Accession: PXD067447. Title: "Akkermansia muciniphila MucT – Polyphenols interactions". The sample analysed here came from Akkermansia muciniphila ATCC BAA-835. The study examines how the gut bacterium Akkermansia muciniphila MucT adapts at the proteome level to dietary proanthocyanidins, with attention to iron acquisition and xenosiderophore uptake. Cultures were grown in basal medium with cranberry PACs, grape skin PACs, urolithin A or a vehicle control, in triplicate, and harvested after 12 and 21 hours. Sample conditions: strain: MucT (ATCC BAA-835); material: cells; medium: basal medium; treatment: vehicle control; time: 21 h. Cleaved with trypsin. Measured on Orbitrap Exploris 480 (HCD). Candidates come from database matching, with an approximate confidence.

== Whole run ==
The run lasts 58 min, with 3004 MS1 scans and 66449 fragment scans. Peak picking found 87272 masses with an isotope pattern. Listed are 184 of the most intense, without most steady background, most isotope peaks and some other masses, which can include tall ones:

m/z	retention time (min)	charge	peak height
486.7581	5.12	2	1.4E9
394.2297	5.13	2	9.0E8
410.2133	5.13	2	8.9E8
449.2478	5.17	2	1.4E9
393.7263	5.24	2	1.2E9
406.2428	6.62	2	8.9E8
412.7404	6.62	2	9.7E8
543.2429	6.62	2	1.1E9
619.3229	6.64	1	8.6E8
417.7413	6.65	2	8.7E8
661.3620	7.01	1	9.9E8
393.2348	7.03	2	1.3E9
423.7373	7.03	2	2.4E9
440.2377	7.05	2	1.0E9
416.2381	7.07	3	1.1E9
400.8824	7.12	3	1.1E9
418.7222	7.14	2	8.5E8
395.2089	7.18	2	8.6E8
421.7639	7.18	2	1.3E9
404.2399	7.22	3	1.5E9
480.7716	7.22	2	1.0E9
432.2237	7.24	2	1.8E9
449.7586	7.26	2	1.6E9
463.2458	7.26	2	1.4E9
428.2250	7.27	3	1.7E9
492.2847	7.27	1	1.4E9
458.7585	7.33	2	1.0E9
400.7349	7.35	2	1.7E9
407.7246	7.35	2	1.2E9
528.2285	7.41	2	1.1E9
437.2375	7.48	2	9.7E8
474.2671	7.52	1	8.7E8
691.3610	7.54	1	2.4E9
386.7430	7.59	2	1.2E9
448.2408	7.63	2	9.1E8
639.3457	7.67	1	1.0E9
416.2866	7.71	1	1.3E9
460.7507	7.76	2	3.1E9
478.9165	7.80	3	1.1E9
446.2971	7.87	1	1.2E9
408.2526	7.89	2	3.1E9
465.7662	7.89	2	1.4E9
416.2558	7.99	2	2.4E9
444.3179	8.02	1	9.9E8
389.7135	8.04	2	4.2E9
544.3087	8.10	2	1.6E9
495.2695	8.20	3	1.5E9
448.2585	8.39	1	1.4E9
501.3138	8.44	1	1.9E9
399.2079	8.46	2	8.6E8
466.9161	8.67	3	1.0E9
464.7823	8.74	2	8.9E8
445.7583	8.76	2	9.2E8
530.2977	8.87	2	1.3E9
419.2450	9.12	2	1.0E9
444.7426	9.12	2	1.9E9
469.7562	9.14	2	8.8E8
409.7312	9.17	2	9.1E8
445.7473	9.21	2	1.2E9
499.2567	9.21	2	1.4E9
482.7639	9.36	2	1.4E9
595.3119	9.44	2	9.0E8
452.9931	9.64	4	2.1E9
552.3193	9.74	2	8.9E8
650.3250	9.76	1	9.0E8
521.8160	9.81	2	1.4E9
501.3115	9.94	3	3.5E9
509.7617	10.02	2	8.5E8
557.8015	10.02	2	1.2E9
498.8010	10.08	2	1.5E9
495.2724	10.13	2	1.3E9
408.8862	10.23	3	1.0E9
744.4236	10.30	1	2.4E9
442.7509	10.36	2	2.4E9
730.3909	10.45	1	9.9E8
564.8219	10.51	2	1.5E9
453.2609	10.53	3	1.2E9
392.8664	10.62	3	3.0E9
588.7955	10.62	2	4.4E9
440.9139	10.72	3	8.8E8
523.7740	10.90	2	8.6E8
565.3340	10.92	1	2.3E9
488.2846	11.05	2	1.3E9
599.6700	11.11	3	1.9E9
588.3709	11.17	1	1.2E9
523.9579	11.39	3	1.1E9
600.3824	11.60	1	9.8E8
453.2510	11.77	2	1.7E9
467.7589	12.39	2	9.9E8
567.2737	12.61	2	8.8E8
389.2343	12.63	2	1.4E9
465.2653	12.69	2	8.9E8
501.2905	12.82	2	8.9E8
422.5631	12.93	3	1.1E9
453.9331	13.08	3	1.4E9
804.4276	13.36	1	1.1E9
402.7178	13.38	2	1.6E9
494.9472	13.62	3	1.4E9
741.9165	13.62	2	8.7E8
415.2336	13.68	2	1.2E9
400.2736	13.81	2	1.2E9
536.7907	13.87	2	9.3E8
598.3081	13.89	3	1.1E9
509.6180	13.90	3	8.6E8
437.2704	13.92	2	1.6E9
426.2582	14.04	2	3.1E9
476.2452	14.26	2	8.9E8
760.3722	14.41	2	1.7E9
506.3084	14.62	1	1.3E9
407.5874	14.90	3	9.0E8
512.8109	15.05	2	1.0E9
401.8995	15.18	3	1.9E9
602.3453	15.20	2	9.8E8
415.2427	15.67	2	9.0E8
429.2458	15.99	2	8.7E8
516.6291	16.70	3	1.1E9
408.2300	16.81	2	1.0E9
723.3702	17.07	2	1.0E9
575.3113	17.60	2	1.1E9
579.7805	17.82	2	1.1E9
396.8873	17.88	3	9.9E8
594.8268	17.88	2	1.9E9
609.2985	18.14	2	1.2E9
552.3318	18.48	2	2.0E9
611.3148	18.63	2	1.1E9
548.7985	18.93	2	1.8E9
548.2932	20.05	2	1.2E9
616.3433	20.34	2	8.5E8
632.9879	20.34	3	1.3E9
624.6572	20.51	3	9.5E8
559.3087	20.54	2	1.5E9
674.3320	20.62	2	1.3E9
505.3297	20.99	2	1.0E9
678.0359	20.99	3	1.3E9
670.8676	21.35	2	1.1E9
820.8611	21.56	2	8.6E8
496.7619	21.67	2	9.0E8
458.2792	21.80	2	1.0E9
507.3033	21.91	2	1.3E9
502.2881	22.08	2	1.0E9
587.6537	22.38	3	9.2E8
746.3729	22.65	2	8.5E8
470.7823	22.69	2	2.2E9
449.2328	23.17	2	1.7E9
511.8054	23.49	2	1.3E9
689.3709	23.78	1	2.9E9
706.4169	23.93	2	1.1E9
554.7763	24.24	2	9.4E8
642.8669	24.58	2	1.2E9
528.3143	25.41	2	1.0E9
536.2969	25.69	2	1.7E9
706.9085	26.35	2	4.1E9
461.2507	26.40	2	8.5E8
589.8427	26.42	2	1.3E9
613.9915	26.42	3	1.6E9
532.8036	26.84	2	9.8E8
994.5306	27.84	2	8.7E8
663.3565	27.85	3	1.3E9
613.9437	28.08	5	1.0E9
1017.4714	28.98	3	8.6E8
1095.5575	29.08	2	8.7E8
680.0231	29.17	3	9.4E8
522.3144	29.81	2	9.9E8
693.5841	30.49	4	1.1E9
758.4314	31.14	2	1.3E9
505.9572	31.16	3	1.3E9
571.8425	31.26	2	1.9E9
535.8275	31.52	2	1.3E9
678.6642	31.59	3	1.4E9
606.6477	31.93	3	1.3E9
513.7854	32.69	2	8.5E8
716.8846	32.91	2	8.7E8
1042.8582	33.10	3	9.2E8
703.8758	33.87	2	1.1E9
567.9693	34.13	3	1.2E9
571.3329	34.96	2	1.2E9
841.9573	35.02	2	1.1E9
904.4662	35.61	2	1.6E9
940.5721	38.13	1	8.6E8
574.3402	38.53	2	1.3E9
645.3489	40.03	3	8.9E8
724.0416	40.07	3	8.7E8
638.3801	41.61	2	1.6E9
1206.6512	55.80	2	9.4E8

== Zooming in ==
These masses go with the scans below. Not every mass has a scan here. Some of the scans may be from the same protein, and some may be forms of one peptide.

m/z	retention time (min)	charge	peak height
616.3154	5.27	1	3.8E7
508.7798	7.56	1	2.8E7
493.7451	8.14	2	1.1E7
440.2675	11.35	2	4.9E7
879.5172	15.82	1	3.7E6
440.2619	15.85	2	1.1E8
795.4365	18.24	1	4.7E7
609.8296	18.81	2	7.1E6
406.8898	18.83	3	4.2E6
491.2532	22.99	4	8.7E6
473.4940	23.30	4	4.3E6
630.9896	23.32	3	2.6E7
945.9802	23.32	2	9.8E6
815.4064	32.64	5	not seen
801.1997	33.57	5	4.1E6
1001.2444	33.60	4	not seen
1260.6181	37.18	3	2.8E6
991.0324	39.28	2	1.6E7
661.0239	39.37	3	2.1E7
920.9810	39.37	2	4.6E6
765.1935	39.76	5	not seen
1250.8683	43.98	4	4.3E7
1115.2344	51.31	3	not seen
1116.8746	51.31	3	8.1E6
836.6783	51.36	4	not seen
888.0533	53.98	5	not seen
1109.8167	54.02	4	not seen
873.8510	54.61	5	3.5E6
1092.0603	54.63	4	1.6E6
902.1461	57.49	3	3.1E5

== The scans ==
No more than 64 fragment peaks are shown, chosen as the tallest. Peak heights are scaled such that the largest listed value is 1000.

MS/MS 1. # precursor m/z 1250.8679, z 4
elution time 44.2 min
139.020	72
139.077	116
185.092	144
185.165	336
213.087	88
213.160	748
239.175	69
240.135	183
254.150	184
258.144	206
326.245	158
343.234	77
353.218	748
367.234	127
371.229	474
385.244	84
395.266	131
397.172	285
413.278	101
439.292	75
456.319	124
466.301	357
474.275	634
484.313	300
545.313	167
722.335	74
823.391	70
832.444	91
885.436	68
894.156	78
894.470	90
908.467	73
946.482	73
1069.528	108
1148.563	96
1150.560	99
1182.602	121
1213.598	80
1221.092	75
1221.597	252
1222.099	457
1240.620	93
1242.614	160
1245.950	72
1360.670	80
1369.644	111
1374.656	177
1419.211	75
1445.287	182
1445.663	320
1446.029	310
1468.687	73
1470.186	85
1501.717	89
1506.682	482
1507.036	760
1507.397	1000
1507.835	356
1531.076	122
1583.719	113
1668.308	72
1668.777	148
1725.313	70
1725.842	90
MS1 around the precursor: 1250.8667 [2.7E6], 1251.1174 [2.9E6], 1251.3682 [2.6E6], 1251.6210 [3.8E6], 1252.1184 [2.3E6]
Explained peaks: nothing assigned
Sequences that fit: no peptide assigned

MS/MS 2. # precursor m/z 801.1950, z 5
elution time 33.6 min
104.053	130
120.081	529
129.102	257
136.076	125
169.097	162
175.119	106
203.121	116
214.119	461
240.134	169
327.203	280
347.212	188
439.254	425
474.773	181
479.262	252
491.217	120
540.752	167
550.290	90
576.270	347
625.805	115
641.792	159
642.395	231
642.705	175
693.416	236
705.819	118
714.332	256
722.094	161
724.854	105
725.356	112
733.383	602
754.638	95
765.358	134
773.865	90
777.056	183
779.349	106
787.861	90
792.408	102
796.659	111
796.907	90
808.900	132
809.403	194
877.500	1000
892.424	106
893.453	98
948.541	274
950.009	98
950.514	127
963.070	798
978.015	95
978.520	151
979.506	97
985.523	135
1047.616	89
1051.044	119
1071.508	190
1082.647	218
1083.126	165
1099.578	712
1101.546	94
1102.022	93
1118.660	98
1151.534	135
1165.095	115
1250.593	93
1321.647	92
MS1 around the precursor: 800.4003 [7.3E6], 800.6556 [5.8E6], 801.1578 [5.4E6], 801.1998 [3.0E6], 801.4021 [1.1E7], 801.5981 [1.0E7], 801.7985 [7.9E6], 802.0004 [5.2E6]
Explained peaks: 175.119 y1; 693.416 y6; 347.212 y6 2+; 877.500 y8; 439.254 y8 2+; 948.541 y9; 474.773 y9 2+; 1047.616 y10; 950.009 y18 2+; 985.523 y19 2+; 1051.044 y20 2+; 1099.578 y21 2+; 733.383 y21 3+; 1165.095 y22 2+; 777.056 y22 3+; 214.119 b2; 327.203 b3; 714.332 b13 2+; 787.861 b14 2+; 705.819 b13-NH3 2+; 779.349 b14-NH3 2+; 169.097 internal-AP; 104.053 immonium M; 120.081 immonium F; 136.076 immonium Y; 950.514 y18 2+ M+1
Sequences that fit:
#1 VNLIGEHTDYNNGFVMPMALDNHCVVAVAPSPVGKHR [0.90]
Source protein: Galactokinase (Amuc_0969, B2UQR6)

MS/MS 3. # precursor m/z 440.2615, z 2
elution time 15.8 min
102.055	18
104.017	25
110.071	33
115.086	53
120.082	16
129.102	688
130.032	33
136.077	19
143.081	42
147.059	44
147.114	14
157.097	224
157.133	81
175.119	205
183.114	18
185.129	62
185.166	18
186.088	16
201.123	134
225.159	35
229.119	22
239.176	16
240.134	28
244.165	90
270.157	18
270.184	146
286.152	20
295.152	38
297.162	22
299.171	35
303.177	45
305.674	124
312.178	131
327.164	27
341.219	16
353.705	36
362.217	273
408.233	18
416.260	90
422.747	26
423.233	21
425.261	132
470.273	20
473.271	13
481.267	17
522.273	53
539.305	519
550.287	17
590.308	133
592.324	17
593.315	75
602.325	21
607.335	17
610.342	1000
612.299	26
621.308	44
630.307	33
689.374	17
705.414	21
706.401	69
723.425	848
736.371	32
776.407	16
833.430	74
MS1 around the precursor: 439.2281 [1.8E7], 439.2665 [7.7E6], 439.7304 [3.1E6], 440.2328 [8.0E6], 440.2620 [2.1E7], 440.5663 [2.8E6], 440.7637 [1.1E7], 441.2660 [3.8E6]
Explained peaks: 175.119 y1; 312.178 y2; 425.261 y3; 539.305 y4; 270.157 y4 2+; 610.342 y5; 305.674 y5 2+; 723.425 y6; 362.217 y6 2+; 157.097 b2; 270.184 b3; 341.219 b4; 295.152 y2-NH3; 408.233 y3-NH3; 522.273 y4-NH3; 593.315 y5-NH3; 297.162 y5-NH3 2+; 706.401 y6-NH3; 353.705 y6-NH3 2+; 129.102 a2; 157.133 internal-LA-CO; 185.129 internal-LA; 186.088 internal-AN; 299.171 internal-LAN; 110.071 immonium H
Sequences that fit:
#1 GVLANLHR [0.99]
Source protein: Galactokinase (Amuc_0969, B2UQR6)

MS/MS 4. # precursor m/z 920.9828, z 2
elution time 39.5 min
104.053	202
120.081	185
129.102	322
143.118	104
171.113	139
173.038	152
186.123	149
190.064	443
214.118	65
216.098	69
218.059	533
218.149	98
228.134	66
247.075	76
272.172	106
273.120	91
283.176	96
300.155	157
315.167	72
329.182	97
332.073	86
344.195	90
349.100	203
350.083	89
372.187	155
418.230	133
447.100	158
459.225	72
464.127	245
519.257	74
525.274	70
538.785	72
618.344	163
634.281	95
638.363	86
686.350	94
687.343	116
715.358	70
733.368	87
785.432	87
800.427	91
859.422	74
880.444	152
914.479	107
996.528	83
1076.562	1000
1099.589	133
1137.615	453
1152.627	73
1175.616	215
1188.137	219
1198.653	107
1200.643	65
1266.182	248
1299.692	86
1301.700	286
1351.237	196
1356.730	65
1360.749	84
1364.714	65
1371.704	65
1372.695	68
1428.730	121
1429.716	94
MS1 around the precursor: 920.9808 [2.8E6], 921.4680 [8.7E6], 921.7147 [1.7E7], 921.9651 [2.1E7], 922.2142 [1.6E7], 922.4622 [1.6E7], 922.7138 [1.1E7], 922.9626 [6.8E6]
Explained peaks: 272.172 y2; 687.343 y6; 800.427 y7; 1371.704 y12; 686.350 y12 2+; 171.113 b2; 300.155 b3; 1364.714 y13-CH4SO; 143.118 a2; 104.053 immonium M
Sequences that fit:
#1 GIEIGPVDM[Oxidation]LIDSNVPR [0.90]
Source protein: Galactokinase (Amuc_0969, B2UQR6)
Probable co-eluting peptide: NCMDFGTNVVAGVTPGKGGQLFEGKVPVFDTVAEAK [z=4] - 218.059 b2; 218.149 y2; 349.100 b3; 418.230 y4; 464.127 b4; 618.344 y6; 733.368 y7; 880.444 y8; 1076.562 y10; 1360.749 y13

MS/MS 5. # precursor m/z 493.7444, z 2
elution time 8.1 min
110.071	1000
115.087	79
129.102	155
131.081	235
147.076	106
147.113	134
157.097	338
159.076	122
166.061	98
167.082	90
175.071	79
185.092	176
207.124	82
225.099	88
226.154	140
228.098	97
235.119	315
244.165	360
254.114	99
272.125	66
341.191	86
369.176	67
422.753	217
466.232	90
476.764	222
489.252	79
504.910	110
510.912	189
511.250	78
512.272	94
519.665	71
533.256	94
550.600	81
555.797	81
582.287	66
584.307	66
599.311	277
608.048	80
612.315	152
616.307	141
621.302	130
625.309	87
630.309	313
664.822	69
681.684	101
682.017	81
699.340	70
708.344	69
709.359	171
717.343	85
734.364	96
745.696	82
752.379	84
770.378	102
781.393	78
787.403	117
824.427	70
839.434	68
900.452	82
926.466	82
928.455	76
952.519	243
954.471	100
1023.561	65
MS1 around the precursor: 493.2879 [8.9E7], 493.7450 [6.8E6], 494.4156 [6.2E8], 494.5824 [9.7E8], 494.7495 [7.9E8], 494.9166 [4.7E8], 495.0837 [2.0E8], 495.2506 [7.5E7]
Explained peaks: nothing assigned
Sequences that fit: unknown

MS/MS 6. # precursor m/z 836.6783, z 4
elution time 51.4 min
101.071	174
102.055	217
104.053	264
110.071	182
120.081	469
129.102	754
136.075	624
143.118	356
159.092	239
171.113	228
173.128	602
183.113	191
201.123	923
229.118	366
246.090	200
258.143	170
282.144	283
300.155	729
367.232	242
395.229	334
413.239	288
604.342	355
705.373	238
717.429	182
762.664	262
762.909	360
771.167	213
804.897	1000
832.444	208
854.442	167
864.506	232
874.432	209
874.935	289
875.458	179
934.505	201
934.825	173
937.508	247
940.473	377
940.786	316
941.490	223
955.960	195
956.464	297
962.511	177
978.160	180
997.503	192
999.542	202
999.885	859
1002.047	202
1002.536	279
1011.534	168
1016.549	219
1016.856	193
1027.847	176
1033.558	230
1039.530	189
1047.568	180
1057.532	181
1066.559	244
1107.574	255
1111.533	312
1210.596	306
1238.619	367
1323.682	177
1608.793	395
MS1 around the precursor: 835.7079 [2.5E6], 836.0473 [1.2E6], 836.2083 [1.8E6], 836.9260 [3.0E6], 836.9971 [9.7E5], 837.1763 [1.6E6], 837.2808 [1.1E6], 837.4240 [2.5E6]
Explained peaks: 604.342 y6; 717.429 y7; 1107.574 y10; 1238.619 y11; 1608.793 y15; 804.897 y15 2+; 229.118 b2; 300.155 b3; 413.239 b4; 129.102 y1-H2O; 282.144 b3-H2O; 395.229 b4-H2O; 102.055 a1; 201.123 a2; 101.071 immonium Q; 104.053 immonium M; 110.071 immonium H; 120.081 immonium F
Sequences that fit:
#1 EVALIGQAVEHEFVNVPCGIMDQFISANGKK [0.90]
Source protein: Galactokinase (Amuc_0969, B2UQR6)

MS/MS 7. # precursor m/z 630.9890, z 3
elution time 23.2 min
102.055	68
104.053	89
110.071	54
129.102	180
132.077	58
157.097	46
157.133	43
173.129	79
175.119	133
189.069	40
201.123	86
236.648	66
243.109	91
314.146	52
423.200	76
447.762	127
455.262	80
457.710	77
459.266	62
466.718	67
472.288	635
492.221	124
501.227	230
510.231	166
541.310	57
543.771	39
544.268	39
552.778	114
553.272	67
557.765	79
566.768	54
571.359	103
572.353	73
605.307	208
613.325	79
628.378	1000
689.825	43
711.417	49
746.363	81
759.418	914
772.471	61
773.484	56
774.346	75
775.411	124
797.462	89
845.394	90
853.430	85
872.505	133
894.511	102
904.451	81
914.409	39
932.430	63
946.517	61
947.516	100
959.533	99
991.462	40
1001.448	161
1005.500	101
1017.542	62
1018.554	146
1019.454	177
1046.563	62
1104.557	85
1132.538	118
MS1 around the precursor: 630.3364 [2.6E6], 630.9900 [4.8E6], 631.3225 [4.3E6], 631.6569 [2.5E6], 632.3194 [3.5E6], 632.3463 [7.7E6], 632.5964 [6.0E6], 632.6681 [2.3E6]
Explained peaks: 175.119 y1; 472.288 y4; 236.648 y4 2+; 571.359 y5; 628.378 y6; 759.418 y7; 872.505 y8; 959.533 y9; 1046.563 y10; 774.346 b6; 845.394 b7; 423.200 b7 2+; 932.430 b8; 466.718 b8 2+; 1019.454 b9; 510.231 b9 2+; 1132.538 b10; 566.768 b10 2+; 455.262 y4-NH3; 914.409 b8-H2O; 457.710 b8-H2O 2+; 1001.448 b9-H2O; 501.227 b9-H2O 2+; 557.765 b10-H2O 2+; 746.363 a6; 991.462 a9; 129.102 internal-GV-CO; 157.097 internal-GV; 173.129 internal-SI-CO; 189.069 internal-MG; 201.123 internal-SI; 102.055 immonium E; 104.053 immonium M
Sequences that fit:
#1 RKQCEEASSIMGVPSLR [0.99]
Source protein: Galactokinase (Amuc_0969, B2UQR6)

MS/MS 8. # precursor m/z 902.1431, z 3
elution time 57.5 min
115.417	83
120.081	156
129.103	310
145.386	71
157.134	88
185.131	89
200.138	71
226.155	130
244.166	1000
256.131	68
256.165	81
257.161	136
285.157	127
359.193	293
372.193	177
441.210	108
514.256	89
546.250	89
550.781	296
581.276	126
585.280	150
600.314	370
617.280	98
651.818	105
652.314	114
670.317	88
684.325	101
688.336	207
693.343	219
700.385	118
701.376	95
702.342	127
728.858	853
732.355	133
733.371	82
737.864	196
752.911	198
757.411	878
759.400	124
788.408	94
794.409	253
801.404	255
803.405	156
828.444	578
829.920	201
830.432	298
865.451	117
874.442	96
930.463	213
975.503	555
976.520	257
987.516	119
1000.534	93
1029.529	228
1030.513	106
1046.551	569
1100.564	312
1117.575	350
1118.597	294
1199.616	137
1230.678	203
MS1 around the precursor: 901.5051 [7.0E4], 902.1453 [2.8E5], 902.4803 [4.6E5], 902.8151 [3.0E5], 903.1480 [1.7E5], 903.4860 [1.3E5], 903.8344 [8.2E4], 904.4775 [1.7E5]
Explained peaks: 244.166 y2; 359.193 y3; 700.385 y6; 757.411 y7; 828.444 y8; 975.503 y9; 1046.551 y10; 1117.575 y11; 1230.678 y12; 285.157 b4; 372.193 b5; 546.250 b7; 617.280 b8; 688.336 b9; 801.404 b10; 930.463 b11; 1029.529 b12; 1100.564 b13; 1199.616 b14; 129.103 y1-H2O; 226.155 y2-H2O; 550.781 y11-NH3 2+; 794.409 y16-NH3 2+; 829.920 y17-NH3 2+; 1000.534 y20-NH3 2+; 441.210 b6-H2O; 670.317 b9-H2O; 257.161 a4; 256.165 internal-AAL; 120.081 immonium F
Sequences that fit:
#1 GGGLSSSAALEVAVCTALAAFAGVEIDPK [0.90]
Source protein: Galactokinase (Amuc_0969, B2UQR6)

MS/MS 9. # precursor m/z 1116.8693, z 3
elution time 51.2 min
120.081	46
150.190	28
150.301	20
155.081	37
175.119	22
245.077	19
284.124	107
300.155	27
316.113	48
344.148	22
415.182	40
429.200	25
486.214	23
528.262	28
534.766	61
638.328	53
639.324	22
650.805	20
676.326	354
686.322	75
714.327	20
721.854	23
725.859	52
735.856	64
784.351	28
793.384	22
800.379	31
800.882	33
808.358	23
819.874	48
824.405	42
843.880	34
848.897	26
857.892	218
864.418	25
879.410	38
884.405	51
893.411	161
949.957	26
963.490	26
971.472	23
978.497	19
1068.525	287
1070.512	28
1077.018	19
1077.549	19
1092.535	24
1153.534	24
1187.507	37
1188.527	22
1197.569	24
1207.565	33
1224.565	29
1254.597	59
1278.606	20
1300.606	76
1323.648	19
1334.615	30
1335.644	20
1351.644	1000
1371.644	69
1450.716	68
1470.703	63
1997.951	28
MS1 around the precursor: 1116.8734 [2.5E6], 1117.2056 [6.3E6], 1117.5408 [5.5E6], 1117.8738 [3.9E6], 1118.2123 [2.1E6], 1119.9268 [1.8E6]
Explained peaks: 175.119 y1; 638.328 y5; 824.405 y6; 971.472 y7; 1068.525 y8; 534.766 y8 2+; 1197.569 y9; 1254.597 y10; 1351.644 y11; 676.326 y11 2+; 1450.716 y12; 725.859 y12 2+; 1187.507 b11; 1300.606 b12; 650.805 b12 2+; 1371.644 b13; 686.322 b13 2+; 1470.703 b14; 735.856 b14 2+; 800.379 b15 2+; 857.892 b16 2+; 893.411 b17 2+; 949.957 b18 2+; 1997.951 b19; 1334.615 y11-NH3; 884.405 b17-H2O 2+; 155.081 internal-PG; 245.077 internal-ED; 284.124 internal-PGE; 300.155 internal-AVE; 316.113 internal-EDA; 344.148 internal-VED; 415.182 internal-AVED; 429.200 internal-EDAL; 714.327 internal-PGEPFW; 120.081 immonium F; 800.882 b15 2+ M+1
Sequences that fit:
#1 FCGSLGDQIHEIAVEDALVPGEPFWSNYVR [0.99]
Source protein: Galactokinase (Amuc_0969, B2UQR6)

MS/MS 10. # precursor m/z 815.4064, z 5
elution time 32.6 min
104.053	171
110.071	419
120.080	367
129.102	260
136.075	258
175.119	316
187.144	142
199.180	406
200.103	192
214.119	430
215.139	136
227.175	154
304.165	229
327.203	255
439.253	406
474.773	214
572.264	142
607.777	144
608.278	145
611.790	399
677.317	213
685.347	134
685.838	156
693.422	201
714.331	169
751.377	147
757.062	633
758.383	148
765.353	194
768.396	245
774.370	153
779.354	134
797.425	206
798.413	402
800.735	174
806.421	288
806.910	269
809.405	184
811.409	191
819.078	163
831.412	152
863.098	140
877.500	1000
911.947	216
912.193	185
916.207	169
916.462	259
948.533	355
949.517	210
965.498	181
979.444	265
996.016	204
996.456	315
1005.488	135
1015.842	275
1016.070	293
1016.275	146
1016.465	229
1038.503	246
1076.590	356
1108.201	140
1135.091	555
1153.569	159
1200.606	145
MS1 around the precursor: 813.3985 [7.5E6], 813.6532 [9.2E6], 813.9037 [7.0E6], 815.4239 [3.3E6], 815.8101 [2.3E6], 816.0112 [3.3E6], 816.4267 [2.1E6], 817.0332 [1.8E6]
Explained peaks: 175.119 y1; 693.422 y6; 877.500 y8; 439.253 y8 2+; 948.533 y9; 474.773 y9 2+; 1135.091 y21 2+; 757.062 y21 3+; 1200.606 y22 2+; 800.735 y22 3+; 214.119 b2; 327.203 b3; 714.331 b13 2+; 779.354 b14-NH3 2+; 199.180 internal-LI-CO; 227.175 internal-LI; 304.165 internal-GFV; 104.053 immonium M; 110.071 immonium H; 120.080 immonium F; 136.075 immonium Y
Sequences that fit:
#1 VNLIGEHTDYNNGFVMPMALDNHC[Propionamide]VVAVAPSPVGKHR [0.30]
Source protein: Galactokinase (Amuc_0969, B2UQR6), if the peptide is right

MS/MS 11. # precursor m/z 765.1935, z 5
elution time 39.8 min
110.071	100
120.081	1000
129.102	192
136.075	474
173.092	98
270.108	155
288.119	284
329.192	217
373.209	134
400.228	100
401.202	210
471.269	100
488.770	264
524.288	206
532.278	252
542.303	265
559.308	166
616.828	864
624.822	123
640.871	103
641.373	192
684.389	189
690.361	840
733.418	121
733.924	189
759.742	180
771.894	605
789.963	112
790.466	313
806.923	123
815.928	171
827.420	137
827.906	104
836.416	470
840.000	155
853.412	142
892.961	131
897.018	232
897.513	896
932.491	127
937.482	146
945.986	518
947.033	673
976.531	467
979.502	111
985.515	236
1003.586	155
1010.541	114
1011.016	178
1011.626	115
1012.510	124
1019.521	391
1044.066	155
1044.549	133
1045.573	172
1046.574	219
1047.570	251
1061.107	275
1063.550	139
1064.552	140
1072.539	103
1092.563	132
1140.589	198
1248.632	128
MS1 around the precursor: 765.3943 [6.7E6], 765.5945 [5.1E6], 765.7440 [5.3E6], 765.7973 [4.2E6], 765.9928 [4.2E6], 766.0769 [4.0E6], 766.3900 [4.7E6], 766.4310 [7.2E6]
Explained peaks: 329.192 y3; 400.228 y4; 471.269 y5; 542.303 y6; 641.373 y7; 976.531 y10; 488.770 y10 2+; 1047.570 y11; 524.288 y11 2+; 616.828 y13 2+; 690.361 y14 2+; 771.894 y15 2+; 836.416 y16 2+; 892.961 y17 2+; 985.515 b8; 1072.539 b9; 815.928 b14 2+; 945.986 b16 2+; 1019.521 b17 2+; 1140.589 b19 2+; 827.906 y16-NH3 2+; 806.923 b14-H2O 2+; 1044.549 a9; 110.071 immonium H; 120.081 immonium F; 136.075 immonium Y
Sequences that fit:
#1 MDLVQREISKETVTPYFIEYFGQAPTHVAAAPGR [0.90]
Source protein: Galactokinase (Amuc_0969, B2UQR6)
Probable co-eluting peptide: FVLKEPMSLPSPIYMPIDSK [z=3] - 559.308 y5; 853.412 y7; 932.491 b8; 1045.573 b9; 1063.550 y9

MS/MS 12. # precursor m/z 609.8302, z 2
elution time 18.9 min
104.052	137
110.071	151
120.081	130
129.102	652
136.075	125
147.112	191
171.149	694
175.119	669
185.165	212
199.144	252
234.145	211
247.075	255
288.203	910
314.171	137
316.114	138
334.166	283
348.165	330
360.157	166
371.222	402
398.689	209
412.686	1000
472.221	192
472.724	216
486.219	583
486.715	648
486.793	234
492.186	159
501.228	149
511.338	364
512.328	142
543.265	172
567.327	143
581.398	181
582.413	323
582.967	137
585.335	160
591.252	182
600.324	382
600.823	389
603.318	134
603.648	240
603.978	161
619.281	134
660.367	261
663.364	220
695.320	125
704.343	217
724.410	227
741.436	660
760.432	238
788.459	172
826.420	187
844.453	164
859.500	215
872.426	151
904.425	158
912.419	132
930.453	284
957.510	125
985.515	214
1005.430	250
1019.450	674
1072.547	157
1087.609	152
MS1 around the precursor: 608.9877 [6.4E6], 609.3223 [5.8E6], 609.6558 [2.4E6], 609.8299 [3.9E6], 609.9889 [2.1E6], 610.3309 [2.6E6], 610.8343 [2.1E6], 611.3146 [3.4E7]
Explained peaks: 147.112 y1; 234.145 y2; 760.432 y6; 859.500 y7; 486.793 y8 2+; 1087.609 y9; 247.075 b2; 360.157 b3; 872.426 b7; 985.515 b8; 1072.547 b9; 129.102 y1-H2O; 600.823 precursor-H2O 2+; 104.052 immonium M
Sequences that fit:
#1 MDLVQREISK [0.99]
Source protein: Galactokinase (Amuc_0969, B2UQR6)
Probable co-eluting peptide: VVDAEIVDDDK [z=2] - 199.144 b2; 314.171 b3; 704.343 y6; 904.425 y8; 1019.450 y9

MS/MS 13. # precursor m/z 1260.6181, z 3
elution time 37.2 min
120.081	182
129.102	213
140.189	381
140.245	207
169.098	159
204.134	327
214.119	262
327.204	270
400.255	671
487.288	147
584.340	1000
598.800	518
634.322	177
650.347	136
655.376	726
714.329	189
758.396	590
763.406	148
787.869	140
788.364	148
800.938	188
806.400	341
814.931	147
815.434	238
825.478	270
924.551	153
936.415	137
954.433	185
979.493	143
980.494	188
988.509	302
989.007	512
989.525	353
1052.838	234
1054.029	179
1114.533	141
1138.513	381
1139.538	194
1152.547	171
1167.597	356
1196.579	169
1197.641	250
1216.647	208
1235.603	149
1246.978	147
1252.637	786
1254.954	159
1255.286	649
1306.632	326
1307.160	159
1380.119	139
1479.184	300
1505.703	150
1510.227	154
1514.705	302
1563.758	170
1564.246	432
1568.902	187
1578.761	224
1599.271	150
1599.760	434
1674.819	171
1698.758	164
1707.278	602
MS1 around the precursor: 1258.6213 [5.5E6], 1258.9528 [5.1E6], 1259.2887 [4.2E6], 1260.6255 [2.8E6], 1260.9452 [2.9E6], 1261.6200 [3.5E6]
Explained peaks: 204.134 y2; 400.255 y4; 487.288 y5; 584.340 y6; 655.376 y7; 825.478 y9; 924.551 y10; 988.509 y19 2+; 1054.029 y20 2+; 214.119 b2; 327.204 b3; 763.406 b7; 979.493 b9; 714.329 b13 2+; 787.869 b14 2+; 129.102 y1-H2O; 120.081 immonium F; 788.364 b14 2+ M+1; 989.007 y19 2+ M+1
Sequences that fit:
#1 VNLIGEHTDYNNGFVMPMALDNHC[Propionamide]VVAVAPSPVGK [0.35]
Source protein: Galactokinase (Amuc_0969, B2UQR6), if the peptide is right

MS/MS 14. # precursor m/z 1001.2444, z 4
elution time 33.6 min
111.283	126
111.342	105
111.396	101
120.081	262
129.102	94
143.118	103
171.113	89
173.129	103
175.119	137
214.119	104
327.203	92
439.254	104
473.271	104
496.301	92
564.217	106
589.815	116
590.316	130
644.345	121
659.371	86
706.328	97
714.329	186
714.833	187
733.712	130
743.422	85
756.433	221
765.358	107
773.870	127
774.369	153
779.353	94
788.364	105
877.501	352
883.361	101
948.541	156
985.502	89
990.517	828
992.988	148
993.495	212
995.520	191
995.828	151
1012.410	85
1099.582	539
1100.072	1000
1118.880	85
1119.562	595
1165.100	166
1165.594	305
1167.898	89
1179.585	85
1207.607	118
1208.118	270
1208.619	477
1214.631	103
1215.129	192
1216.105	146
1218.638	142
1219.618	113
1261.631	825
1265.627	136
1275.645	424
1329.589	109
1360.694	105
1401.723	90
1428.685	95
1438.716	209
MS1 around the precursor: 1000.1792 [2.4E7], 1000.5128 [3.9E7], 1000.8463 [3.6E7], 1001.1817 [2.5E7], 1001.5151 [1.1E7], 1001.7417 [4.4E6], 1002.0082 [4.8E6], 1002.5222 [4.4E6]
Same neutral mass as scan 2, in a different charge state and at about the same time. The peaks in common include scan 2's b3, b13 2+, y1, y8, y8 2+, y9, y21 2+ and y22 2+.
Explained peaks: 175.119 y1; 877.501 y8; 439.254 y8 2+; 948.541 y9; 1099.582 y21 2+; 1165.100 y22 2+; 1214.631 y23 2+; 214.119 b2; 327.203 b3; 714.329 b13 2+; 779.353 b14-NH3 2+; 120.081 immonium F; 714.833 b13 2+ M+1; 1165.594 y22 2+ M+1; 1215.129 y23 2+ M+1
Sequences that fit:
#1 VNLIGEHTDYNNGFVMPMALDNHCVVAVAPSPVGKHR [0.90]
Source protein: Galactokinase (Amuc_0969, B2UQR6)

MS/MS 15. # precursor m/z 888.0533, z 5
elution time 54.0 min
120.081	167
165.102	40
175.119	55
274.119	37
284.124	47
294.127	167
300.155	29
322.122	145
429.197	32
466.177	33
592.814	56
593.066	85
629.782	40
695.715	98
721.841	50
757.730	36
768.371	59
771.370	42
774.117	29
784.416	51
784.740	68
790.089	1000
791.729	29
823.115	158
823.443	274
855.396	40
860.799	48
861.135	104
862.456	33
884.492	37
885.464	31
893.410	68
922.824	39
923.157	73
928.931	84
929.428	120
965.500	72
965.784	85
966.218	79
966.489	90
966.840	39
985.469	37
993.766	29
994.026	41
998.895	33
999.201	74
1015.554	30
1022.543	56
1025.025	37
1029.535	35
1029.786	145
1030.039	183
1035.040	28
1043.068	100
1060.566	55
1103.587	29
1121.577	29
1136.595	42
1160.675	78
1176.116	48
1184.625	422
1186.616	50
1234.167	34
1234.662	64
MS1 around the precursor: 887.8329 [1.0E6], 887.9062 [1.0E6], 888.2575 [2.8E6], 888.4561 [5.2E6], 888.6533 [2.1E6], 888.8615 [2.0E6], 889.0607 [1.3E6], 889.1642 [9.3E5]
Explained peaks: 175.119 y1; 1043.068 y17 2+; 695.715 y17 3+; 757.730 y19 3+; 1184.625 y20 2+; 790.089 y20 3+; 1234.167 y21 2+; 823.115 y21 3+; 860.799 y22 3+; 884.492 y23 3+; 922.824 y24 3+; 1022.543 y27 3+; 1186.616 y31 3+; 322.122 b2; 466.177 b4; 629.782 b11 2+; 721.841 b13 2+; 771.370 b14 2+; 893.410 b16 2+; 928.931 b17 2+; 985.469 b18 2+; 1176.116 y20-NH3 2+; 294.127 a2; 274.119 internal-WS; 284.124 internal-PGE; 300.155 internal-AVE; 429.197 internal-EDAL; 120.081 immonium F; 823.443 y21 3+ M+1; 861.135 y22 3+ M+1; 923.157 y24 3+ M+1; 929.428 b17 2+ M+1; 1234.662 y21 2+ M+1
Sequences that fit:
#1 FC[Propionamide]GSLGDQIHEIAVEDALVPGEPFWSNYVRGVLANLHRR [0.40]
Source protein: Galactokinase (Amuc_0969, B2UQR6), if the peptide is right

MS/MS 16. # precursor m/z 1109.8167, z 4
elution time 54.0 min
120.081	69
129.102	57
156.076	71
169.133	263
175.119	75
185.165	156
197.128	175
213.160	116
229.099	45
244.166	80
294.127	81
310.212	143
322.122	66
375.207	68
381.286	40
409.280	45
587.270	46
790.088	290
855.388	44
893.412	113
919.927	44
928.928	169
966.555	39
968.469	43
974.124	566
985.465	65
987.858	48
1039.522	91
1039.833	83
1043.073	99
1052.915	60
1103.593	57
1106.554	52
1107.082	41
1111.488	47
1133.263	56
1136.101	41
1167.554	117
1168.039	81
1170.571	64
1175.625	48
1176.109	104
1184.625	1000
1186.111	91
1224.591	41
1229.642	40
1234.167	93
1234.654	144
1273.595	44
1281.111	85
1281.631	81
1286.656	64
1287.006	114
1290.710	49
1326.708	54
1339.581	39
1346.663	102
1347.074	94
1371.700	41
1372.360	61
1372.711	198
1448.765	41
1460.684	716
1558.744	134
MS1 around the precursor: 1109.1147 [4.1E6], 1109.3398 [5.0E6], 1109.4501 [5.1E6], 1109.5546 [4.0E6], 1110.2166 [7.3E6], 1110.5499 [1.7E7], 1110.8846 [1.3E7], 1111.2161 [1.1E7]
Explained peaks: 175.119 y1; 1043.073 y17 2+; 1136.101 y19 2+; 1184.625 y20 2+; 790.088 y20 3+; 1234.167 y21 2+; 1290.710 y22 2+; 1286.656 y34 3+; 1372.360 y37 3+; 322.122 b2; 893.412 b16 2+; 928.928 b17 2+; 985.465 b18 2+; 375.207 y6-NH3 2+; 1175.625 y20-H2O 2+; 1176.109 y20-NH3 2+; 1111.488 b10-H2O; 919.927 b17-H2O 2+; 1167.554 b22-H2O 2+; 1168.039 b22-NH3 2+; 294.127 a2; 310.212 internal-LVP; 120.081 immonium F
Sequences that fit:
#1 FC[Propionamide]GSLGDQIHEIAVEDALVPGEPFWSNYVRGVLANLHRR [0.40]
Source protein: Galactokinase (Amuc_0969, B2UQR6), if the peptide is right

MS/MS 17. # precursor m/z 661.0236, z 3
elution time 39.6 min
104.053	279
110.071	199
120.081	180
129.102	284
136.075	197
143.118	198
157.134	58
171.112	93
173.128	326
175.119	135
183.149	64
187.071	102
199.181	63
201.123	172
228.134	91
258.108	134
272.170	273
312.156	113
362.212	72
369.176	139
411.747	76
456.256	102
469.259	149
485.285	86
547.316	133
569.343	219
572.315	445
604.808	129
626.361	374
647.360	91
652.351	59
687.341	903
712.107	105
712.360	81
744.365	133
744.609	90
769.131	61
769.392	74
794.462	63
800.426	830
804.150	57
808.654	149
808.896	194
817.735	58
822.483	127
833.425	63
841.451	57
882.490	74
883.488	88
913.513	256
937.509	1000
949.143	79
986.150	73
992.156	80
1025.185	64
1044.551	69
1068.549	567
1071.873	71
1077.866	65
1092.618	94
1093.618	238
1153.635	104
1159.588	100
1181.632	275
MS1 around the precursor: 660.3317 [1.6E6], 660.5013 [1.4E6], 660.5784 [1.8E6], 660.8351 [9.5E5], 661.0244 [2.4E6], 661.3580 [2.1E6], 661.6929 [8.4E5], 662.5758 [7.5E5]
Compared with scan 4, the neutral mass is about 140.10 Da heavier. The peaks in common include scan 4's y2, y6 and y7.
Explained peaks: 175.119 y1; 272.170 y2; 485.285 y4; 572.315 y5; 687.341 y6; 800.426 y7; 913.513 y8; 1044.551 y9; 1159.588 y10; 456.256 b4; 569.343 b5; 626.361 b6; 362.212 b7 2+; 822.483 b8; 411.747 b8 2+; 937.509 b9; 469.259 b9 2+; 1068.549 b10; 1181.632 b11; 1153.635 a11; 143.118 internal-GI-CO; 171.112 internal-GI; 312.156 internal-PVD; 369.176 internal-GPVD; 104.053 immonium M
Sequences that fit:
#1 RGIEIGPVDMLIDSNVPR [0.99]
Source protein: Galactokinase (Amuc_0969, B2UQR6)

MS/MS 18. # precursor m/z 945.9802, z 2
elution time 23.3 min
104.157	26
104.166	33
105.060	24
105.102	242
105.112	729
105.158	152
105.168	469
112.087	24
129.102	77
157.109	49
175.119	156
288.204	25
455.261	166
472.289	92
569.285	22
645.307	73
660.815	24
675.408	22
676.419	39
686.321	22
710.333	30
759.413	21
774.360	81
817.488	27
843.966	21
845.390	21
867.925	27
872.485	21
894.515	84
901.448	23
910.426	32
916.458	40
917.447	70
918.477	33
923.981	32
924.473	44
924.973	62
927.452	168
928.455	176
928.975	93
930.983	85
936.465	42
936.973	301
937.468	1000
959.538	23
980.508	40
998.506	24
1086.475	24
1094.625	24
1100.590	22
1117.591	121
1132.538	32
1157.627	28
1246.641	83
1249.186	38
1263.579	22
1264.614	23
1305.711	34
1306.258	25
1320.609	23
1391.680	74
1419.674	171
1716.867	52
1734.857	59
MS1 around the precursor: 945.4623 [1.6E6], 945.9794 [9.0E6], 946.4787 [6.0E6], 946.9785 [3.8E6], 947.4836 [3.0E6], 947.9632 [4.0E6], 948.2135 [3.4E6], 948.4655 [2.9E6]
Same neutral mass as scan 7, at another charge and at about the same time. Shared peaks include scan 7's b6, b7, b10, y1, y4, y7 and y9.
Explained peaks: 175.119 y1; 288.204 y2; 472.289 y4; 759.413 y7; 959.538 y9; 1117.591 y11; 1246.641 y12; 1734.857 y16; 867.925 y16 2+; 645.307 b5; 774.360 b6; 845.390 b7; 1132.538 b10; 1263.579 b11; 1320.609 b12; 660.815 b12 2+; 1419.674 b13; 710.333 b13 2+; 1716.867 b16; 157.109 y1-H2O; 455.261 y4-NH3; 1100.590 y11-NH3; 1391.680 a13; 936.973 precursor-H2O 2+; 937.468 precursor-NH3 2+; 112.087 immonium R-NH3
Sequences that fit:
#1 RKQCEEASSIMGVPSLR [0.99]
Source protein: Galactokinase (Amuc_0969, B2UQR6)

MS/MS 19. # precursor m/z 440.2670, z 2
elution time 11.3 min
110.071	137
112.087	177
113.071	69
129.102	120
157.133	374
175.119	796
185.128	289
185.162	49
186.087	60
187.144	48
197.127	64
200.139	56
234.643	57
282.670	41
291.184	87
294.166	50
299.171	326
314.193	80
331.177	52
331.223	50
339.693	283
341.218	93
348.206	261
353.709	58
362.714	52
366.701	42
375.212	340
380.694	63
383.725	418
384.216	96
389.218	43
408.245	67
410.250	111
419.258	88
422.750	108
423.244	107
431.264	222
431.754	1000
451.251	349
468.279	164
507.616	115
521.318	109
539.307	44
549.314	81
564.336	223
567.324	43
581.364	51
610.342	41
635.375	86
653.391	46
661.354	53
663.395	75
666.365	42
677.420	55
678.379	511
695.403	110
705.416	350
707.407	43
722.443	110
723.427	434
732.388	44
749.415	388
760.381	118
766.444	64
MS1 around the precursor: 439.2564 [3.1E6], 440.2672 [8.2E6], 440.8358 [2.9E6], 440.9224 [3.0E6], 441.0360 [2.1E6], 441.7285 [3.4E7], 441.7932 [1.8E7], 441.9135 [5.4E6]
Explained peaks: 175.119 y1; 331.223 y2; 468.279 y3; 581.364 y4; 291.184 y4 2+; 695.403 y5; 348.206 y5 2+; 766.444 y6; 383.725 y6 2+; 185.128 b2; 299.171 b3; 549.314 b5; 705.416 b6; 314.193 y2-NH3; 451.251 y3-NH3; 564.336 y4-NH3; 282.670 y4-NH3 2+; 678.379 y5-NH3; 339.693 y5-NH3 2+; 749.415 y6-NH3; 375.212 y6-NH3 2+; 157.133 a2; 521.318 a5; 677.420 a6; 431.264 precursor-H2O 2+; 431.754 precursor-NH3 2+; 186.087 internal-AN; 294.166 internal-HR; 110.071 immonium H; 112.087 immonium R-NH3
Sequences that fit:
#1 LANLHRR [0.99]
Source protein: Galactokinase (Amuc_0969, B2UQR6)

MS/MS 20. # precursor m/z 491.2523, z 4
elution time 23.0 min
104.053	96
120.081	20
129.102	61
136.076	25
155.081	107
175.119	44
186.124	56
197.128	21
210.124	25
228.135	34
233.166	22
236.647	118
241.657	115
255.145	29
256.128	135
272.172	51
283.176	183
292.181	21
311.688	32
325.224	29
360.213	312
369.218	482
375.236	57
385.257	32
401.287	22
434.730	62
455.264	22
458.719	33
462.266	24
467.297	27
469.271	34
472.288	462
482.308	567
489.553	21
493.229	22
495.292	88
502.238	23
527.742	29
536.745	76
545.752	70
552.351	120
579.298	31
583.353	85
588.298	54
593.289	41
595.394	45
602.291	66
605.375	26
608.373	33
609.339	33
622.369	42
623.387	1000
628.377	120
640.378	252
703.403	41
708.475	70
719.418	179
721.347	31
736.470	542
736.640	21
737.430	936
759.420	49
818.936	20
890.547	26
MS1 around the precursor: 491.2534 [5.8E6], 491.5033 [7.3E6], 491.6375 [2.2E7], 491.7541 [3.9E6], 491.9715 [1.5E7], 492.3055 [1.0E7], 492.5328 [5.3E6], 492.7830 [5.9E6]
Compared with scan 18, this peptide measures about 71.03 Da heavier. Recurring here: scan 18's y1, y4 and y7.
Explained peaks: 175.119 y1; 375.236 y3; 472.288 y4; 236.647 y4 2+; 628.377 y6; 759.420 y7; 458.719 b7 2+; 502.238 b8 2+; 545.752 b9 2+; 602.291 b10 2+; 455.264 y4-NH3; 228.135 y4-NH3 2+; 493.229 b8-H2O 2+; 536.745 b9-H2O 2+; 593.289 b10-H2O 2+; 104.053 immonium M
Sequences that fit:
#1 RKQC[Propionamide]EEASSIMGVPSLR [0.65]
Source protein: Galactokinase (Amuc_0969, B2UQR6), if the peptide is right

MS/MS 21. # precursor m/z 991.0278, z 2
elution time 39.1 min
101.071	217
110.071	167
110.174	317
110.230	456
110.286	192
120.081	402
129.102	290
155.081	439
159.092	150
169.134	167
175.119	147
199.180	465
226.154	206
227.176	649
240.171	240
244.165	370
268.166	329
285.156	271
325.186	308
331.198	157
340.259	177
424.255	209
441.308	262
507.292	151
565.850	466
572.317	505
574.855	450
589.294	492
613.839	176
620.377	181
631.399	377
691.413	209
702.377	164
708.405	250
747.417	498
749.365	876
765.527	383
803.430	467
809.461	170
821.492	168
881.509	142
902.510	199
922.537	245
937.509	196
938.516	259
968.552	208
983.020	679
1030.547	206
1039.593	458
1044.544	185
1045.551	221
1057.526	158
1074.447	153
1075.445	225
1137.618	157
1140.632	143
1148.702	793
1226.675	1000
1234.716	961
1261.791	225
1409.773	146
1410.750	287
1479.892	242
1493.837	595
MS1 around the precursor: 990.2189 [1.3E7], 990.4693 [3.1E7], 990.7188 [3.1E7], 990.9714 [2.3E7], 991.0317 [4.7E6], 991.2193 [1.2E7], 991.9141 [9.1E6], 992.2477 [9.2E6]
The same neutral mass as scan 17, in a different charge state and at about the same time. Shared peaks include scan 17's b9, y1, y5 and y9.
Explained peaks: 175.119 y1; 572.317 y5; 1044.544 y9; 937.509 b9; 1045.551 y9 M+1
Sequences that fit:
#1 RGIEIGPVDMLIDSNVPR [0.60]
Source protein: Galactokinase (Amuc_0969, B2UQR6), if the peptide is right

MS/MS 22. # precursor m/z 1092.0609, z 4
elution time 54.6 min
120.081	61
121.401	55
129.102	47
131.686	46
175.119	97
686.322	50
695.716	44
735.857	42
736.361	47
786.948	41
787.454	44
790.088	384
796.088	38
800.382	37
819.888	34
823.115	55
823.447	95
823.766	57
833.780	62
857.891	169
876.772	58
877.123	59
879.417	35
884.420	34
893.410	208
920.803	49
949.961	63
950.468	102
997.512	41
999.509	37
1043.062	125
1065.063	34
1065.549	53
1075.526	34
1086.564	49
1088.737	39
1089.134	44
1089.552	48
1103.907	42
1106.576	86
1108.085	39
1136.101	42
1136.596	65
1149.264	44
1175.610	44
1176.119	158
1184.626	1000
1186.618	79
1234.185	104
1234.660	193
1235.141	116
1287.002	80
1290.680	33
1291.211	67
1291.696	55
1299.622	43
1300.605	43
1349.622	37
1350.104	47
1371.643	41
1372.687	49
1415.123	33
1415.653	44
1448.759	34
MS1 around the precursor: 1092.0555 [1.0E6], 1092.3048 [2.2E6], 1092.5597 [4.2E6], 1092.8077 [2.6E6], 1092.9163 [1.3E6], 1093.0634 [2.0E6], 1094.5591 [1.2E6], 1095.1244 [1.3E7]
Compared with scan 9, this peptide measures about 1016.63 Da heavier. Shared peaks include that scan's b13, b13 2+, b14 2+, b15 2+, b16 2+, b17 2+, b18 2+ and y1. Shifted by that mass, divided by the ion's charge: that scan's y8 2+ to 1043.062 (y17 2+ here), y11 2+ to 1184.626 (y20 2+ here).
Explained peaks: 175.119 y1; 1043.062 y17 2+; 695.716 y17 3+; 1136.101 y19 2+; 1184.626 y20 2+; 790.088 y20 3+; 823.115 y21 3+; 1186.618 y31 3+; 1300.605 b12; 1371.643 b13; 686.322 b13 2+; 735.857 b14 2+; 800.382 b15 2+; 857.891 b16 2+; 893.410 b17 2+; 949.961 b18 2+; 1175.610 y20-H2O 2+; 1176.119 y20-NH3 2+; 120.081 immonium F; 736.361 b14 2+ M+1; 823.447 y21 3+ M+1; 950.468 b18 2+ M+1; 1136.596 y19 2+ M+1
Sequences that fit:
#1 FCGSLGDQIHEIAVEDALVPGEPFWSNYVRGVLANLHRR [0.90]
Source protein: Galactokinase (Amuc_0969, B2UQR6)

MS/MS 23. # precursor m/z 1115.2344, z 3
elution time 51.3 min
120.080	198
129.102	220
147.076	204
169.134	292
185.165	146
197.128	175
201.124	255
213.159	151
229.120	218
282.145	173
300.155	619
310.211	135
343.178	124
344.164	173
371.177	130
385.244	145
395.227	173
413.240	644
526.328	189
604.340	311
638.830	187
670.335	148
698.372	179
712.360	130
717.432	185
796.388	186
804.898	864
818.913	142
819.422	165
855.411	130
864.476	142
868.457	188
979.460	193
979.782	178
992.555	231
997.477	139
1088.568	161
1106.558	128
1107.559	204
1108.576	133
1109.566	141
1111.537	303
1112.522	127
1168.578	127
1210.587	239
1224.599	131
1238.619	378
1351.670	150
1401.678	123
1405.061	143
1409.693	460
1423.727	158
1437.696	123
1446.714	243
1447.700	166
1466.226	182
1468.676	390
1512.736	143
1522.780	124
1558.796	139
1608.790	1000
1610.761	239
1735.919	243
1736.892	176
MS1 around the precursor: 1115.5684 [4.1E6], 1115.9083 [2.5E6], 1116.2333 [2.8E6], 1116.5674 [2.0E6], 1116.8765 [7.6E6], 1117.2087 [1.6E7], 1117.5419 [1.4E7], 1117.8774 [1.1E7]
Same neutral mass as scan 6, in a different charge state and at about the same time. Recurring here: scan 6's b2, b3, b4, y6, y7, y11, y15 and y15 2+.
Explained peaks: 604.340 y6; 717.432 y7; 992.555 y9; 1238.619 y11; 1608.790 y15; 804.898 y15 2+; 1409.693 y26 2+; 1466.226 y27 2+; 229.120 b2; 300.155 b3; 413.240 b4; 526.328 b5; 638.830 b12 2+; 1423.727 b13; 712.360 b13 2+; 1522.780 b14; 818.913 b15 2+; 1735.919 b16; 868.457 b16 2+; 129.102 y1-H2O; 796.388 y15-NH3 2+; 282.145 b3-H2O; 395.227 b4-H2O; 864.476 b9-NH3; 201.124 a2; 385.244 a4; 1109.566 precursor-NH3 3+; 169.134 internal-VP-CO; 197.128 internal-VP; 371.177 internal-PCGI; 120.080 immonium F; 819.422 b15 2+ M+1
Sequences that fit:
#1 EVALIGQAVEHEFVNVPCGIMDQFISANGKK [0.90]
Source protein: Galactokinase (Amuc_0969, B2UQR6)

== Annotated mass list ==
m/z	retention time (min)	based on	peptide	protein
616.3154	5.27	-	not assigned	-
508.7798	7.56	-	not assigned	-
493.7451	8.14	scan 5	not assigned	-
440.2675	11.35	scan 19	LANLHRR	Galactokinase (B2UQR6)
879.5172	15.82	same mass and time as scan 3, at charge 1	GVLANLHR	Galactokinase (B2UQR6)
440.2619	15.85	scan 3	GVLANLHR	Galactokinase (B2UQR6)
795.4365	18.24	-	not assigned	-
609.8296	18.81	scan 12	MDLVQREISK	Galactokinase (B2UQR6)
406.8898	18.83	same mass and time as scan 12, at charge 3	MDLVQREISK	Galactokinase (B2UQR6)
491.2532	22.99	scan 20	RKQC[Propionamide]EEASSIMGVPSLR (uncertain)	Galactokinase (B2UQR6), if the peptide is right
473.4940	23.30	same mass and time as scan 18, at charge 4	RKQCEEASSIMGVPSLR	Galactokinase (B2UQR6)
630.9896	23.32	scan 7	RKQCEEASSIMGVPSLR	Galactokinase (B2UQR6)
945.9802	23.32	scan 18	RKQCEEASSIMGVPSLR	Galactokinase (B2UQR6)
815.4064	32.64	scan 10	VNLIGEHTDYNNGFVMPMALDNHC[Propionamide]VVAVAPSPVGKHR (only a guess)	Galactokinase (B2UQR6), if the peptide is right
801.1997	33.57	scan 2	VNLIGEHTDYNNGFVMPMALDNHCVVAVAPSPVGKHR	Galactokinase (B2UQR6)
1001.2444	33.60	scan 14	VNLIGEHTDYNNGFVMPMALDNHCVVAVAPSPVGKHR	Galactokinase (B2UQR6)
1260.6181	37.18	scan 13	VNLIGEHTDYNNGFVMPMALDNHC[Propionamide]VVAVAPSPVGK (only a guess)	Galactokinase (B2UQR6), if the peptide is right
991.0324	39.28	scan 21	RGIEIGPVDMLIDSNVPR (uncertain)	Galactokinase (B2UQR6), if the peptide is right
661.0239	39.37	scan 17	RGIEIGPVDMLIDSNVPR	Galactokinase (B2UQR6)
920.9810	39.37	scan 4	GIEIGPVDM[Oxidation]LIDSNVPR	Galactokinase (B2UQR6)
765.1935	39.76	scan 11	MDLVQREISKETVTPYFIEYFGQAPTHVAAAPGR	Galactokinase (B2UQR6)
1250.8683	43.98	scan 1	not assigned	-
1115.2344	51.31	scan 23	EVALIGQAVEHEFVNVPCGIMDQFISANGKK	Galactokinase (B2UQR6)
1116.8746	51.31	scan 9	FCGSLGDQIHEIAVEDALVPGEPFWSNYVR	Galactokinase (B2UQR6)
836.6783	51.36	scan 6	EVALIGQAVEHEFVNVPCGIMDQFISANGKK	Galactokinase (B2UQR6)
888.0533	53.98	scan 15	FC[Propionamide]GSLGDQIHEIAVEDALVPGEPFWSNYVRGVLANLHRR (only a guess)	Galactokinase (B2UQR6), if the peptide is right
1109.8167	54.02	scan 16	FC[Propionamide]GSLGDQIHEIAVEDALVPGEPFWSNYVRGVLANLHRR (only a guess)	Galactokinase (B2UQR6), if the peptide is right
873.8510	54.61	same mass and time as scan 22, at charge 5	FCGSLGDQIHEIAVEDALVPGEPFWSNYVRGVLANLHRR	Galactokinase (B2UQR6)
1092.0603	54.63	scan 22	FCGSLGDQIHEIAVEDALVPGEPFWSNYVRGVLANLHRR	Galactokinase (B2UQR6)
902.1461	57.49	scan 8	GGGLSSSAALEVAVCTALAAFAGVEIDPK	Galactokinase (B2UQR6)

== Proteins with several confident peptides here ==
- Scans 2, 3, 4, 6, 7, 8, 9, 11, 12, 14, 17, 18, 19, 22 and 23: 12 peptides of Galactokinase (Amuc_0969, B2UQR6). These scans cover residues 1-187 and 232-248 of its 392 residues. Scans 10, 13, 15, 16, 20 and 21 may belong here too.